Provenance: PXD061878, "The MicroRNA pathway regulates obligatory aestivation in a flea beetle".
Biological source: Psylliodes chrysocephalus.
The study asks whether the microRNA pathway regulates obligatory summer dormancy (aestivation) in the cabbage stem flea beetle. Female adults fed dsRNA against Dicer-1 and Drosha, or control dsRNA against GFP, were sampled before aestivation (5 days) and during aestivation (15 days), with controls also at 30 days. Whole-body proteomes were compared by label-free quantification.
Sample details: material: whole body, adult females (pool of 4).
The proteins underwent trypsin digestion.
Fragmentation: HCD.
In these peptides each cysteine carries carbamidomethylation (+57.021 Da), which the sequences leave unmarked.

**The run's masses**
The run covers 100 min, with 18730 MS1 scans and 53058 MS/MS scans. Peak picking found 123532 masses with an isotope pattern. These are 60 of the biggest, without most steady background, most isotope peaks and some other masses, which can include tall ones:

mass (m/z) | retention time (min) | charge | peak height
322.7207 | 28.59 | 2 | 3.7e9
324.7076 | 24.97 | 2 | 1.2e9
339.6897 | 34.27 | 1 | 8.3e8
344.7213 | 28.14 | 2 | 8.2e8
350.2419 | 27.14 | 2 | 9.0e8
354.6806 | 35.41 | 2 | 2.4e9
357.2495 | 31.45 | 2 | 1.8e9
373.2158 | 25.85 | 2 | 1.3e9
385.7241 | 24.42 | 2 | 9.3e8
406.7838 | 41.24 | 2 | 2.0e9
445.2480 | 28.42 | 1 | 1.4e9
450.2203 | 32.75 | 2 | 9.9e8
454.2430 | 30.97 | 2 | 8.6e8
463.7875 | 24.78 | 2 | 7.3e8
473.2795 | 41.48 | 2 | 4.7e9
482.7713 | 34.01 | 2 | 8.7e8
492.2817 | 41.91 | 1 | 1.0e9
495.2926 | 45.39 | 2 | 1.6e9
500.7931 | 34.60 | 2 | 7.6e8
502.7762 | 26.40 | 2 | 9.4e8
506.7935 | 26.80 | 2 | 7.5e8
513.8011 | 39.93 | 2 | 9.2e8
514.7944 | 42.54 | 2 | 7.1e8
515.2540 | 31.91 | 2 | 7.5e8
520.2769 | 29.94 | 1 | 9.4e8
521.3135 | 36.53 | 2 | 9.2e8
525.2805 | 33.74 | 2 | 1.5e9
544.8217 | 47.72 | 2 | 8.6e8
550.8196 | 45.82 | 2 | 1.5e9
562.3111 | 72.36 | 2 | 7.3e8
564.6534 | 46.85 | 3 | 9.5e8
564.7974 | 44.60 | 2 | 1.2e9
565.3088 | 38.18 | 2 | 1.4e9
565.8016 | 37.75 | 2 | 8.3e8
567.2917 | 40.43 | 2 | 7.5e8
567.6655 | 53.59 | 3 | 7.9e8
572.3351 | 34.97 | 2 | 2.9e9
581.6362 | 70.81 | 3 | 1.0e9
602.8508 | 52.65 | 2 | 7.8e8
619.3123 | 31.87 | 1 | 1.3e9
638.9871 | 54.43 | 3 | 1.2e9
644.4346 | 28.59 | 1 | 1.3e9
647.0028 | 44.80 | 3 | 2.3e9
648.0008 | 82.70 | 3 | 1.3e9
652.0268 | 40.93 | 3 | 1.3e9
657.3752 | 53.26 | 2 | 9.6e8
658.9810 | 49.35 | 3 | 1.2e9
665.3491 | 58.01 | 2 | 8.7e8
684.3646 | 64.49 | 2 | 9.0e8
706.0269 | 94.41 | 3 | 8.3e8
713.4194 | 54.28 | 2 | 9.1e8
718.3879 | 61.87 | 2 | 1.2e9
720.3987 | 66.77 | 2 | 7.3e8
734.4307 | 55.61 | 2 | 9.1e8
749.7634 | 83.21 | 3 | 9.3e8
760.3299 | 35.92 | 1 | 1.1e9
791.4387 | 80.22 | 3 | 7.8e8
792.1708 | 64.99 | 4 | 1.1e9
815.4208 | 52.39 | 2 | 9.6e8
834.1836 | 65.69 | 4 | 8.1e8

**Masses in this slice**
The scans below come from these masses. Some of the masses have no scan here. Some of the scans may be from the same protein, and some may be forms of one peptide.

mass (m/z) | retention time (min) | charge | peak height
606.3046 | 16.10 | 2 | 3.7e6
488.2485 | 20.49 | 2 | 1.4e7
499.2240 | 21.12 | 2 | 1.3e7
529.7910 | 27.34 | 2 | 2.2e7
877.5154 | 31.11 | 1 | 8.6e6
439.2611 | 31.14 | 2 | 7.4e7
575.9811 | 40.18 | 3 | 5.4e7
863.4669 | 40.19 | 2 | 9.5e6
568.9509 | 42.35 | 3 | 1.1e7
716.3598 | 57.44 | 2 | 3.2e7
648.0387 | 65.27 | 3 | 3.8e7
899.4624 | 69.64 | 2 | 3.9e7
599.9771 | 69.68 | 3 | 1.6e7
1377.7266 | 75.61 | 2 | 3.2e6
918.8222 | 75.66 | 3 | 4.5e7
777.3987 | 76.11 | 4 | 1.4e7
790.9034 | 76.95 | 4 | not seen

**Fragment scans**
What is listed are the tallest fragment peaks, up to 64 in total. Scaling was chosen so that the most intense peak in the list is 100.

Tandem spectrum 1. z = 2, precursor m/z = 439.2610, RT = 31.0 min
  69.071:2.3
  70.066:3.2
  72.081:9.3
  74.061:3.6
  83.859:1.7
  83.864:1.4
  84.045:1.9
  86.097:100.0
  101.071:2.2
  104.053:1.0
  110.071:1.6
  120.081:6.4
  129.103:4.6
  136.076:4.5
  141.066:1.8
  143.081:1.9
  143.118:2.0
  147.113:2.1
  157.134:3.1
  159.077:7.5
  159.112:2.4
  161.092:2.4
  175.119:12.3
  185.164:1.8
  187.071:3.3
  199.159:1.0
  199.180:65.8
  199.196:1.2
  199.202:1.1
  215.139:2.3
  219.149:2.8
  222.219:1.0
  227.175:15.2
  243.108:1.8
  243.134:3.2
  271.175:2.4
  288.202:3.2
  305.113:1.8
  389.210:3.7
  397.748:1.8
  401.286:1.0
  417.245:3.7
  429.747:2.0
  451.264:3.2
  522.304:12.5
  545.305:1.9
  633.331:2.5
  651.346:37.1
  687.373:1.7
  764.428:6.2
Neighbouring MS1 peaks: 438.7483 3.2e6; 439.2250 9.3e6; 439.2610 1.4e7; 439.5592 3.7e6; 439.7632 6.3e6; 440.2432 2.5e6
ID: IIEAYLR
Est. probability: 99%
Protein: Cytoplasmic aconitate hydratase (PSYICH_LOCUS13773, A0A9P0DBD9)
Peak annotations: 175.119 = y1 | 288.202 = y2 | 451.264 = y3 | 522.304 = y4 | 651.346 = y5 | 764.428 = y6 | 227.175 = b2 | 271.175 = y2-NH3 | 633.331 = y5-H2O | 199.180 = a2 | 215.139 = int. IE-CO | 243.134 = int. IE | 84.045 = Imm-E-H2O | 86.097 = Imm-L/I | 136.076 = Imm-Y

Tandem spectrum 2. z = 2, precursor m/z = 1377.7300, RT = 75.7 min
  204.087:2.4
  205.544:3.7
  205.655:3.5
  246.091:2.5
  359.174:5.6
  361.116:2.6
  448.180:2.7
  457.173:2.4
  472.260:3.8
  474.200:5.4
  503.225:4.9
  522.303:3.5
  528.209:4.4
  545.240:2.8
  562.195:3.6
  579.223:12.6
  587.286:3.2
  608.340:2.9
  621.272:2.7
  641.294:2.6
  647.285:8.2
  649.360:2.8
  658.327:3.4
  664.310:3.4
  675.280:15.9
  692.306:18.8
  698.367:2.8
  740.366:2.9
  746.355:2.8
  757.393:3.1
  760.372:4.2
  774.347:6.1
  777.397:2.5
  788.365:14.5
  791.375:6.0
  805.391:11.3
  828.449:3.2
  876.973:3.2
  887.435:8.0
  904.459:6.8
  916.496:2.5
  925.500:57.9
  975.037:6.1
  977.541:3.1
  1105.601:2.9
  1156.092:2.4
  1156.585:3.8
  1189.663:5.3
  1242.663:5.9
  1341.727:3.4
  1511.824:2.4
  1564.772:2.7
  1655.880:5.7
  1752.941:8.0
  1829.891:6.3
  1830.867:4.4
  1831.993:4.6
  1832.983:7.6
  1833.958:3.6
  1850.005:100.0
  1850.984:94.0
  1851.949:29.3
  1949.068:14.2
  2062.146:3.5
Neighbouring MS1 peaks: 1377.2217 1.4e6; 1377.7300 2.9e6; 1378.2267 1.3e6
ID: AFDNMLIVPPGSGIVHQVNLEYLAR as its M+1 isotope
Est. probability: 99%
Protein: Cytoplasmic aconitate hydratase (PSYICH_LOCUS13773, A0A9P0DBD9)
Peak annotations: 522.303 = y4 | 977.541 = y8 | 1105.601 = y9 | 1242.663 = y10 | 1341.727 = y11 | 1511.824 = y13 | 1655.880 = y15 | 828.449 = y15++ | 1752.941 = y16 | 876.973 = y16++ | 1850.005 = y17 | 925.500 = y17++ | 1949.068 = y18 | 975.037 = y18++ | 2062.146 = y19 | 448.180 = b4 | 579.223 = b5 | 692.306 = b6 | 805.391 = b7 | 904.459 = b8 | 1831.993 = y17-H2O | 916.496 = y17-H2O++ | 562.195 = b5-NH3 | 675.280 = b6-NH3 | 788.365 = b7-NH3 | 887.435 = b8-NH3 | 664.310 = a6 | 777.397 = a7 | 246.091 = int. NM | 359.174 = int. NML | 361.116 = int. DNM | 472.260 = int. NMLI | 474.200 = int. DNML | 1832.983 = y17-H2O isotope

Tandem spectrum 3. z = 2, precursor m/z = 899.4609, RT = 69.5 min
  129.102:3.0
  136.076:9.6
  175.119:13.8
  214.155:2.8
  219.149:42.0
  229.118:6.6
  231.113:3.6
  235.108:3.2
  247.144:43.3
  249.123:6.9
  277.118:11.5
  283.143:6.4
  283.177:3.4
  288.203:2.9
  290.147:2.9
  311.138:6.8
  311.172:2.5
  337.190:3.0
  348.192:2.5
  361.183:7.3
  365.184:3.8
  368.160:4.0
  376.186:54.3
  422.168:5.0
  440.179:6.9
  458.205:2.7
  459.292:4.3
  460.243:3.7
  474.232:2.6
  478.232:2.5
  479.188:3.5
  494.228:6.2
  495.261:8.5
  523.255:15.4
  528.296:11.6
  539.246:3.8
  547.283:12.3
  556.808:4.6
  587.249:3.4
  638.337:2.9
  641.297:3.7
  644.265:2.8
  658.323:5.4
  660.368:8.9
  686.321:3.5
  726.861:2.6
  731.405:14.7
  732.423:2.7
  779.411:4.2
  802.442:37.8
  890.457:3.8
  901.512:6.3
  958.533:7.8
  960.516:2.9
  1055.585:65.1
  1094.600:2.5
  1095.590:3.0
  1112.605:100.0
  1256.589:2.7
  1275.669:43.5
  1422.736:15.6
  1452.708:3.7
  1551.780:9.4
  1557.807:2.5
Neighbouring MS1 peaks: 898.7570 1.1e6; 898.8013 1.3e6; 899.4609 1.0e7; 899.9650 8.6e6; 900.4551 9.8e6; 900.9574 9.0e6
ID: FVEFYGPGVAALSVADR
Est. probability: 99%
Protein: Cytoplasmic aconitate hydratase (PSYICH_LOCUS13773, A0A9P0DBD9)
Peak annotations: 175.119 = y1 | 290.147 = y2 | 361.183 = y3 | 547.283 = y5 | 660.368 = y6 | 731.405 = y7 | 802.442 = y8 | 901.512 = y9 | 958.533 = y10 | 1055.585 = y11 | 528.296 = y11++ | 1112.605 = y12 | 556.808 = y12++ | 1275.669 = y13 | 638.337 = y13++ | 1422.736 = y14 | 1551.780 = y15 | 247.144 = b2 | 376.186 = b3 | 523.255 = b4 | 686.321 = b5 | 1094.600 = y12-H2O | 219.149 = a2 | 348.192 = a3 | 495.261 = a4 | 658.323 = a5 | 890.457 = prec-H2O++ | 229.118 = int. VE | 249.123 = int. EF-CO | 277.118 = int. EF | 283.143 = int. FY-CO | 311.138 = int. FY | 311.172 = int. GPGV | 368.160 = int. FYG | 422.168 = int. EFY-H2O | 440.179 = int. EFY | 539.246 = int. VEFY | 136.076 = Imm-Y

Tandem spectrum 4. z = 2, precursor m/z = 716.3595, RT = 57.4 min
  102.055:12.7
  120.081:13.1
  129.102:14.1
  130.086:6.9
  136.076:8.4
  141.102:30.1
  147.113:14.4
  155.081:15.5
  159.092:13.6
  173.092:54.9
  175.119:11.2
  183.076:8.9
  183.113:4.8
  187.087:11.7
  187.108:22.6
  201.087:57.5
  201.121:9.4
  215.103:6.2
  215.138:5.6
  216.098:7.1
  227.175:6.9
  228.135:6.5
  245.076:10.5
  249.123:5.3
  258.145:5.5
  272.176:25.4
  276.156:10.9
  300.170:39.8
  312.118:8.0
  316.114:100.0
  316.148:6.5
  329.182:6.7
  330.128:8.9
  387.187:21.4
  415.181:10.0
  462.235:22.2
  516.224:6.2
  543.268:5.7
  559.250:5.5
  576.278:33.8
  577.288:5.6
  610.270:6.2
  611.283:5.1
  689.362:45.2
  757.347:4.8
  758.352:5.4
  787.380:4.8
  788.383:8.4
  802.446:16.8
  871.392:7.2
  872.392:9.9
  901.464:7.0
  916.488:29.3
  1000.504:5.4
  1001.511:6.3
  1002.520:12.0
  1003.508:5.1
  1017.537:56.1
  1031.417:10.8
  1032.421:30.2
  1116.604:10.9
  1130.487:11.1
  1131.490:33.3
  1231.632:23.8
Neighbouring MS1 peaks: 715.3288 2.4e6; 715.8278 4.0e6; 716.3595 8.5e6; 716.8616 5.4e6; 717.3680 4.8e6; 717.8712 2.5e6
ID: AEDVTNILNWEK
Est. probability: 99%
Protein: Cytoplasmic aconitate hydratase (PSYICH_LOCUS13773, A0A9P0DBD9)
Peak annotations: 147.113 = y1 | 276.156 = y2 | 462.235 = y3 | 576.278 = y4 | 689.362 = y5 | 802.446 = y6 | 916.488 = y7 | 1017.537 = y8 | 1116.604 = y9 | 1231.632 = y10 | 201.087 = b2 | 316.114 = b3 | 415.181 = b4 | 129.102 = y1-H2O | 130.086 = y1-NH3 | 258.145 = y2-H2O | 559.250 = y4-NH3 | 1000.504 = y8-NH3 | 183.076 = b2-H2O | 173.092 = a2 | 387.187 = a4 | 187.108 = int. DV-CO | 215.103 = int. DV | 216.098 = int. TN | 227.175 = int. IL | 228.135 = int. NI | 245.076 = int. ED | 316.148 = int. DVT | 329.182 = int. TNI | 102.055 = Imm-E | 159.092 = Imm-W | 1001.511 = y8-NH3 isotope
Apparently also in the isolation window: LWVCNFCFQR, 2+, precursor 715.33. Ions: 175.119 = y1 | 300.170 = b2 | 757.347 = y5 | 871.392 = y6 | 1031.417 = y7 | 1130.487 = y8

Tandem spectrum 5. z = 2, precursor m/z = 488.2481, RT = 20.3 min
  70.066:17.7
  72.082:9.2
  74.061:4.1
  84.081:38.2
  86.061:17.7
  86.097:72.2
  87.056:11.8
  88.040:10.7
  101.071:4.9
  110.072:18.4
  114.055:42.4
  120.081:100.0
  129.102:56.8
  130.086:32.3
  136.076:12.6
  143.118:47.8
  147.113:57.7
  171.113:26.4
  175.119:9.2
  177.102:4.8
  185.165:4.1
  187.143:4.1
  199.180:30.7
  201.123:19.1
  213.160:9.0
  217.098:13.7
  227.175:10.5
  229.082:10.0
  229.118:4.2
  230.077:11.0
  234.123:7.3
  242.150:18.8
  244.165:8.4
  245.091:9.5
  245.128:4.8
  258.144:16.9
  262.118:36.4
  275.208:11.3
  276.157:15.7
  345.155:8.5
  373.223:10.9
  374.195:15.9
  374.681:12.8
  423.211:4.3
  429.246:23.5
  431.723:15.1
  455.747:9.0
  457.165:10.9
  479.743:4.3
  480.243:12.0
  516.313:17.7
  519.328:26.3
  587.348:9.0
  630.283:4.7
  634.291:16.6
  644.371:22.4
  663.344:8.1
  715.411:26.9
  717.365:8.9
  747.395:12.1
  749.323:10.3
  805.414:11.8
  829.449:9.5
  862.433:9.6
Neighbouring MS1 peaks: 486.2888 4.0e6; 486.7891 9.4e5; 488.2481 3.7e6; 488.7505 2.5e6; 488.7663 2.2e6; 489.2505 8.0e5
ID: (ac)-ADNNPFKK
Est. probability: 99%
Protein: Cytoplasmic aconitate hydratase (PSYICH_LOCUS13773, A0A9P0DBD9)
Peak annotations: 147.113 = y1 | 275.208 = y2 | 519.328 = y4 | 862.433 = y7 | 431.723 = y7++ | 114.055 = b1 | 229.082 = b2 | 457.165 = b4 | 129.102 = y1-H2O | 130.086 = y1-NH3 | 423.211 = y7-NH3++ | 86.061 = a1 | 373.223 = int. PFK | 70.066 = Imm-P | 84.081 = Imm-K-NH3 | 87.056 = Imm-N | 88.040 = Imm-D | 120.081 = Imm-F
Apparently also in the isolation window: FNAGAGLQAK, 2+, precursor 488.77. Ions: 262.118 = b2 | 516.313 = y5 | 587.348 = y6 | 644.371 = y7 | 715.411 = y8 | 829.449 = y9

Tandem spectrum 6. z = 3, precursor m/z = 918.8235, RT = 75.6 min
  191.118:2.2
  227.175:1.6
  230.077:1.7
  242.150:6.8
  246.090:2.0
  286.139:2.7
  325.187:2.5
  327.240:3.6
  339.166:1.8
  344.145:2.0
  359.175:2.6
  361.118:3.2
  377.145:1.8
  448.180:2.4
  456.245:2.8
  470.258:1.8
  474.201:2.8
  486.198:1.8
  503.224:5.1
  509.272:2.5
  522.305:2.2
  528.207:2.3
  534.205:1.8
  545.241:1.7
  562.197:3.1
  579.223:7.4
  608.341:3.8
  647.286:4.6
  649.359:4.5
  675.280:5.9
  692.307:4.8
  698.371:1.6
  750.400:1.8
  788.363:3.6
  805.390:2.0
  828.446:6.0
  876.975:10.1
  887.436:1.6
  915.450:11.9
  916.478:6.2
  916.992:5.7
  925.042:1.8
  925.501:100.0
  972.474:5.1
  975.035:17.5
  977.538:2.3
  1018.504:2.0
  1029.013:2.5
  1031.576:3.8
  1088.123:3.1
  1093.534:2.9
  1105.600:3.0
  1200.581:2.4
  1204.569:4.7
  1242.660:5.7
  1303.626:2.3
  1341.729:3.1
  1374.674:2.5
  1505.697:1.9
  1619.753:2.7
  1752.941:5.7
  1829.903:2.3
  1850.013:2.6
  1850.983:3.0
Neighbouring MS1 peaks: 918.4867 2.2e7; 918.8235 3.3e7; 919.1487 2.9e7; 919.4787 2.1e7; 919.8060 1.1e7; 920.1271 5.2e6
ID: AFDNMLIVPPGSGIVHQVNLEYLAR as its M+1 isotope
Est. probability: 99%
Protein: Cytoplasmic aconitate hydratase (PSYICH_LOCUS13773, A0A9P0DBD9)
Peak annotations: 522.305 = y4 | 977.538 = y8 | 1105.600 = y9 | 1242.660 = y10 | 1341.729 = y11 | 828.446 = y15++ | 1752.941 = y16 | 876.975 = y16++ | 925.501 = y17++ | 975.035 = y18++ | 1031.576 = y19++ | 1088.123 = y20++ | 448.180 = b4 | 579.223 = b5 | 692.307 = b6 | 805.390 = b7 | 916.992 = y17-NH3++ | 562.197 = b5-NH3 | 675.280 = b6-NH3 | 788.363 = b7-NH3 | 887.436 = b8-NH3 | 191.118 = a2 | 227.175 = int. LI | 230.077 = int. DN | 246.090 = int. NM | 339.166 = int. PPGS | 359.175 = int. NML | 361.118 = int. DNM | 377.145 = int. FDN | 456.245 = int. VNLE | 474.201 = int. DNML | 509.272 = int. PPGSGI

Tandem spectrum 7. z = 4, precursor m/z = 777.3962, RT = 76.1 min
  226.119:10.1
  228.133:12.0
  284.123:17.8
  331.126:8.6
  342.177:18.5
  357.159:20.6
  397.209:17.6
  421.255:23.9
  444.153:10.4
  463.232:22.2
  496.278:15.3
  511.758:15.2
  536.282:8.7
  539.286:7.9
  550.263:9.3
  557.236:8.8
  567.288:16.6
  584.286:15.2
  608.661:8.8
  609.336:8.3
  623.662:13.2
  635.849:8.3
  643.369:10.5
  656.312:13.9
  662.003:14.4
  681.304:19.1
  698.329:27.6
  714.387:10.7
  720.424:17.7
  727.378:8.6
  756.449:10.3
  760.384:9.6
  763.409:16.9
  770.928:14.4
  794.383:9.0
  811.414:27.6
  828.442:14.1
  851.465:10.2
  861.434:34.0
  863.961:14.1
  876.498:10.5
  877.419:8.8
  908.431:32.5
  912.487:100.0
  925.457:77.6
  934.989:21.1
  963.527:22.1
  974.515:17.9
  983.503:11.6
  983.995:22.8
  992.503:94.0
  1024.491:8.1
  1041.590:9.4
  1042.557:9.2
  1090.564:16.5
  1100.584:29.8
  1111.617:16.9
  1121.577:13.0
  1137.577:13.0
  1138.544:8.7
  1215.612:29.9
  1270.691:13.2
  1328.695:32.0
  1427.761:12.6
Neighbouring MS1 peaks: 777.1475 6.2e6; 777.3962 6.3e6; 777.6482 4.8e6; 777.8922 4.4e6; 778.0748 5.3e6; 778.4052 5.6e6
ID: LGGNPQMINPVCPADLVIDHSIQVDFVR as its M+2 isotope
Est. probability: 99%
Protein: Cytoplasmic aconitate hydratase (PSYICH_LOCUS13773, A0A9P0DBD9)
Peak annotations: 421.255 = y3 | 536.282 = y4 | 763.409 = y6 | 876.498 = y7 | 963.527 = y8 | 1100.584 = y9 | 1215.612 = y10 | 1328.695 = y11 | 1427.761 = y12 | 714.387 = y12++ | 770.928 = y13++ | 828.442 = y14++ | 863.961 = y15++ | 912.487 = y16++ | 608.661 = y16+++ | 992.503 = y17++ | 662.003 = y17+++ | 1090.564 = y19++ | 727.378 = y19+++ | 228.133 = b3 | 342.177 = b4 | 567.288 = b6 | 698.329 = b7 | 811.414 = b8 | 925.457 = b9 | 1121.577 = b11 | 983.503 = y17-H2O++ | 983.995 = y17-NH3++ | 550.263 = b6-NH3 | 681.304 = b7-NH3 | 794.383 = b8-NH3 | 908.431 = b9-NH3 | 226.119 = int. PQ | 284.123 = int. PAD | 357.159 = int. PQM | 397.209 = int. PADL | 444.153 = int. CPAD | 496.278 = int. PADLV | 584.286 = int. PQMIN

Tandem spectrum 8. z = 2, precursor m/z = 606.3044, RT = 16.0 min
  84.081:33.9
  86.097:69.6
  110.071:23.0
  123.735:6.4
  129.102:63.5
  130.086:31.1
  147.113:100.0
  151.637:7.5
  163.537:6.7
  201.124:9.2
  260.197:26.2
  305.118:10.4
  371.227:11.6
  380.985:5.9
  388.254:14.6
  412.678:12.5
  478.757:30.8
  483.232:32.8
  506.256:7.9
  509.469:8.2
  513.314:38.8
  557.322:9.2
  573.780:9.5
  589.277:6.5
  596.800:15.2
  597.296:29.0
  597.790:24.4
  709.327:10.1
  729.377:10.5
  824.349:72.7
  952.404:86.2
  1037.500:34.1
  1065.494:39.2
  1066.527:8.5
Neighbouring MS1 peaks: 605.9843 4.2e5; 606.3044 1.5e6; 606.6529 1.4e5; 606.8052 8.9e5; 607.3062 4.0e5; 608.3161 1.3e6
ID: (pyro)-QTNRPEDQIK
Est. probability: 85%
Protein: Cytoplasmic aconitate hydratase (PSYICH_LOCUS13773, A0A9P0DBD9)
Peak annotations: 147.113 = y1 | 260.197 = y2 | 388.254 = y3 | 729.377 = y6 | 483.232 = b4 | 709.327 = b6 | 824.349 = b7 | 412.678 = b7++ | 952.404 = b8 | 1065.494 = b9 | 129.102 = y1-H2O | 130.086 = y1-NH3 | 371.227 = y3-NH3 | 1037.500 = a9 | 597.296 = prec-H2O++ | 597.790 = prec-NH3++ | 84.081 = Imm-K-NH3 | 86.097 = Imm-L/I

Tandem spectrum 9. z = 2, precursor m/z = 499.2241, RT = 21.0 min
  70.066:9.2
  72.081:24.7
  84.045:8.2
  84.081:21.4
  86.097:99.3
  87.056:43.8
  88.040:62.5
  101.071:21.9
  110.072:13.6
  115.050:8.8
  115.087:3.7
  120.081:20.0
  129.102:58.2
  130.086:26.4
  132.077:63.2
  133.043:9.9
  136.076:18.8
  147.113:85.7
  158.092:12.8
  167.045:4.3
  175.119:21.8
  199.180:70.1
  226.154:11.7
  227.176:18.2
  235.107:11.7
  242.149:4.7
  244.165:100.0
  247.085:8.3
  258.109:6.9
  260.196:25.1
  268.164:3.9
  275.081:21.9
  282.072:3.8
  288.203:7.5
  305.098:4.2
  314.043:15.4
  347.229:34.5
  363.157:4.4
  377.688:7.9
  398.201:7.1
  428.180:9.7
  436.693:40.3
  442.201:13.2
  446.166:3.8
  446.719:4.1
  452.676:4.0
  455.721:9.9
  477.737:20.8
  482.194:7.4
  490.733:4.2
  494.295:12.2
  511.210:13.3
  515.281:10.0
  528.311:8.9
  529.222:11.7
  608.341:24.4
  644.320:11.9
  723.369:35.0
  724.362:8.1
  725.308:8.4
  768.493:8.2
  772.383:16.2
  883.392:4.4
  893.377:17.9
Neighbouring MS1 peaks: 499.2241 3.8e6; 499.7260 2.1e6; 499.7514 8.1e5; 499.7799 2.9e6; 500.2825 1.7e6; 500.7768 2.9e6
ID: NCDNFSIK
Est. probability: 99%
Protein: Cytoplasmic aconitate hydratase (PSYICH_LOCUS13773, A0A9P0DBD9)
Peak annotations: 147.113 = y1 | 260.196 = y2 | 347.229 = y3 | 494.295 = y4 | 608.341 = y5 | 723.369 = y6 | 883.392 = y7 | 442.201 = y7++ | 275.081 = b2 | 129.102 = y1-H2O | 130.086 = y1-NH3 | 87.056 = a1 | 247.085 = a2 | 84.081 = Imm-K-NH3 | 86.097 = Imm-L/I | 88.040 = Imm-D | 120.081 = Imm-F | 133.043 = Imm-C(cam)

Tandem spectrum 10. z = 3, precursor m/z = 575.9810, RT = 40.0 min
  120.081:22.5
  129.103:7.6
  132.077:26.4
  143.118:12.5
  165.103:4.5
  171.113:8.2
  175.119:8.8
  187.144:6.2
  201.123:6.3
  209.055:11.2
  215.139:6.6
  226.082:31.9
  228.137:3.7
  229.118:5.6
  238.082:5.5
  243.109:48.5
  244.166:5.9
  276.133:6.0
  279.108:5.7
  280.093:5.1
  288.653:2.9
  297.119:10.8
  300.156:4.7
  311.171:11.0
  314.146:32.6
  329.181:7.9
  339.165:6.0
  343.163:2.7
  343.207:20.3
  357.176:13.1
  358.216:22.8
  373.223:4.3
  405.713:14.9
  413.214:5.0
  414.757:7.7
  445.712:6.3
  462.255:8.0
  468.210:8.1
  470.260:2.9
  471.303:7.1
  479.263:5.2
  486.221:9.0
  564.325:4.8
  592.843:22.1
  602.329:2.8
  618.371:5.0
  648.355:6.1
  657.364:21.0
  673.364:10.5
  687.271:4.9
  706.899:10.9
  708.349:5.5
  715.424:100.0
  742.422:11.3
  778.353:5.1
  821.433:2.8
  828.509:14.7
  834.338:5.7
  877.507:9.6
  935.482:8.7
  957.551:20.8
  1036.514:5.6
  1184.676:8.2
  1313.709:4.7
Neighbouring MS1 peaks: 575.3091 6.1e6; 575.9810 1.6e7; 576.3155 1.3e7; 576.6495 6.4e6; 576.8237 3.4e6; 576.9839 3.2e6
ID: NQAVEGGIEIPFKPAR
Est. probability: 99%
Protein: Cytoplasmic aconitate hydratase (PSYICH_LOCUS13773, A0A9P0DBD9)
Peak annotations: 175.119 = y1 | 343.207 = y3 | 471.303 = y4 | 618.371 = y5 | 715.424 = y6 | 358.216 = y6++ | 828.509 = y7 | 414.757 = y7++ | 957.551 = y8 | 1184.676 = y11 | 592.843 = y11++ | 1313.709 = y12 | 657.364 = y12++ | 706.899 = y13++ | 742.422 = y14++ | 243.109 = b2 | 314.146 = b3 | 413.214 = b4 | 648.355 = y12-H2O++ | 226.082 = b2-NH3 | 297.119 = b3-NH3 | 143.118 = int. AV-CO | 171.113 = int. AV | 201.123 = int. VE-CO | 229.118 = int. VE | 300.156 = int. AVE | 343.163 = int. VEGG | 357.176 = int. AVEG | 373.223 = int. PFK | 120.081 = Imm-F

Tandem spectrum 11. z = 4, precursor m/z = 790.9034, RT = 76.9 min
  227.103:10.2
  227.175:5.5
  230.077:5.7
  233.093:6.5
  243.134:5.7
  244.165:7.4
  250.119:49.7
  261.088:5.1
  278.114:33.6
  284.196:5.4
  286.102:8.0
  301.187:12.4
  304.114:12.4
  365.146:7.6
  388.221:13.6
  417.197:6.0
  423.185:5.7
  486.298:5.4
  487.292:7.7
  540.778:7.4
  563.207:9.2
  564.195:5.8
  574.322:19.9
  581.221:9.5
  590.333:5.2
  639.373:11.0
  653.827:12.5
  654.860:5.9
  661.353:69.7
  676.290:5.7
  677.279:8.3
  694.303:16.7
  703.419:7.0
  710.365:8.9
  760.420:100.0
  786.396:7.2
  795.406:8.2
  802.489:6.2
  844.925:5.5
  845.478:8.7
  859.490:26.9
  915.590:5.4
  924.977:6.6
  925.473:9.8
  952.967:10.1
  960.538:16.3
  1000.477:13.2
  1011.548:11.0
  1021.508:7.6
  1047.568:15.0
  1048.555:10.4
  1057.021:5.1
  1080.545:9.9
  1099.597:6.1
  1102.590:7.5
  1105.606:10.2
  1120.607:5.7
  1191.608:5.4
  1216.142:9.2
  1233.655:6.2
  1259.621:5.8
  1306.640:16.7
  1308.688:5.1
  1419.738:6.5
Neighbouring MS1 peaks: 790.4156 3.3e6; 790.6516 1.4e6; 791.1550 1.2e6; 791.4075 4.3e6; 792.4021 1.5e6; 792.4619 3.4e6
ID: NYSSELPEPIFSHNVGLDLSTVVSSVSGPK as its M+1 isotope
Est. probability: 99%
Protein: Cytoplasmic aconitate hydratase (PSYICH_LOCUS13773, A0A9P0DBD9)
Peak annotations: 244.165 = y2 | 301.187 = y3 | 388.221 = y4 | 487.292 = y5 | 574.322 = y6 | 661.353 = y7 | 760.420 = y8 | 859.490 = y9 | 960.538 = y10 | 1047.568 = y11 | 1120.607 = y22++ | 1233.655 = y24++ | 278.114 = b2 | 365.146 = b3 | 581.221 = b5 | 694.303 = b6 | 1000.477 = b18++ | 1057.021 = b19++ | 261.088 = b2-NH3 | 563.207 = b5-H2O | 564.195 = b5-NH3 | 676.290 = b6-H2O | 677.279 = b6-NH3 | 250.119 = a2 | 786.396 = prec-NH3++++ | 227.103 = int. PE | 243.134 = int. EL | 286.102 = int. SSE-H2O | 304.114 = int. SSE | 417.197 = int. SSEL

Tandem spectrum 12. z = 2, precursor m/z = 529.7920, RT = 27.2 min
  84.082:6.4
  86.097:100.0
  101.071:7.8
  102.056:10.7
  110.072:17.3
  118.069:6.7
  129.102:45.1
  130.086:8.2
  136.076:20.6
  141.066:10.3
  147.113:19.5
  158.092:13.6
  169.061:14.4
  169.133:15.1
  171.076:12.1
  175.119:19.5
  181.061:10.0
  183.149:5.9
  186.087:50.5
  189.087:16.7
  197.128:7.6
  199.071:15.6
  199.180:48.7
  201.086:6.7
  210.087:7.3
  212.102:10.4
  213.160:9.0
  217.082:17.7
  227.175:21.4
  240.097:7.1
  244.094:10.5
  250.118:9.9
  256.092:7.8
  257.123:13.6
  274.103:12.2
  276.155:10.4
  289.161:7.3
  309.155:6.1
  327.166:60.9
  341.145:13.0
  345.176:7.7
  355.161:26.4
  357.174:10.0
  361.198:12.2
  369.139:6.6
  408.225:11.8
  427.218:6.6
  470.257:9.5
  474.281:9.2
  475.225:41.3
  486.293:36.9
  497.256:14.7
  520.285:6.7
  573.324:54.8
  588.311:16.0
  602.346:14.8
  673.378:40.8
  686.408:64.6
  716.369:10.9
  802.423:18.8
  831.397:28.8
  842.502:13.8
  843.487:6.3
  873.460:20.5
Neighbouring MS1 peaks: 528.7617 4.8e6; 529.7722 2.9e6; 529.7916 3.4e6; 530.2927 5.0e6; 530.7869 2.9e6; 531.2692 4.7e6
ID: ESGVISPLEK
Est. probability: 99%
Protein: Cytoplasmic aconitate hydratase (PSYICH_LOCUS13773, A0A9P0DBD9)
Peak annotations: 147.113 = y1 | 276.155 = y2 | 486.293 = y4 | 573.324 = y5 | 686.408 = y6 | 842.502 = y8 | 217.082 = b2 | 274.103 = b3 | 129.102 = y1-H2O | 130.086 = y1-NH3 | 199.071 = b2-H2O | 256.092 = b3-H2O | 355.161 = b4-H2O | 102.056 = a1 | 189.087 = a2 | 427.218 = int. SPLE | 84.082 = Imm-K-NH3 | 86.097 = Imm-L/I
Apparently also in the isolation window: ANAEAQLWR, 2+, precursor 529.77. Ions: 175.119 = y1 | 186.087 = b2 | 257.123 = b3 | 361.198 = y2 | 474.281 = y3 | 673.378 = y5 | 802.423 = y6 | 873.460 = y7

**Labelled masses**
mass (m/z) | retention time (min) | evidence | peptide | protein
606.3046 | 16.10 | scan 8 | (pyro)-QTNRPEDQIK | Cytoplasmic aconitate hydratase (A0A9P0DBD9)
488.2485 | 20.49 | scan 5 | (ac)-ADNNPFKK | Cytoplasmic aconitate hydratase (A0A9P0DBD9)
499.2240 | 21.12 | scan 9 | NCDNFSIK | Cytoplasmic aconitate hydratase (A0A9P0DBD9)
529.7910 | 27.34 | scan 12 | ESGVISPLEK | Cytoplasmic aconitate hydratase (A0A9P0DBD9)
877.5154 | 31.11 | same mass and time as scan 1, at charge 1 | IIEAYLR | Cytoplasmic aconitate hydratase (A0A9P0DBD9)
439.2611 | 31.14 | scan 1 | IIEAYLR | Cytoplasmic aconitate hydratase (A0A9P0DBD9)
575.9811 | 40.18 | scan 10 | NQAVEGGIEIPFKPAR | Cytoplasmic aconitate hydratase (A0A9P0DBD9)
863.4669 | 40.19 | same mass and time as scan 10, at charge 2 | NQAVEGGIEIPFKPAR | Cytoplasmic aconitate hydratase (A0A9P0DBD9)
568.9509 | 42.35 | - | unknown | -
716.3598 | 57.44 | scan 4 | AEDVTNILNWEK | Cytoplasmic aconitate hydratase (A0A9P0DBD9)
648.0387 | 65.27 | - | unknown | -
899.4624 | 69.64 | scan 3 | FVEFYGPGVAALSVADR | Cytoplasmic aconitate hydratase (A0A9P0DBD9)
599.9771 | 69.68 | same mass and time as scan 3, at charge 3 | FVEFYGPGVAALSVADR | Cytoplasmic aconitate hydratase (A0A9P0DBD9)
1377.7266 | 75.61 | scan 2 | AFDNMLIVPPGSGIVHQVNLEYLAR as its M+1 isotope | Cytoplasmic aconitate hydratase (A0A9P0DBD9)
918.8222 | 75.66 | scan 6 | AFDNMLIVPPGSGIVHQVNLEYLAR as its M+1 isotope | Cytoplasmic aconitate hydratase (A0A9P0DBD9)
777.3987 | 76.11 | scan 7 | LGGNPQMINPVCPADLVIDHSIQVDFVR as its M+2 isotope | Cytoplasmic aconitate hydratase (A0A9P0DBD9)
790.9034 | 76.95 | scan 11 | NYSSELPEPIFSHNVGLDLSTVVSSVSGPK as its M+1 isotope | Cytoplasmic aconitate hydratase (A0A9P0DBD9)

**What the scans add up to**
- Scans 1, 2, 3, 4, 5, 6, 7, 8, 9, 10, 11 and 12: 11 peptides of Cytoplasmic aconitate hydratase (PSYICH_LOCUS13773, A0A9P0DBD9). These scans cover residues 2-9, 50-85, 110-137, 166-190, 282-298, 327-343, 350-379 and 489-498 of its 894 residues.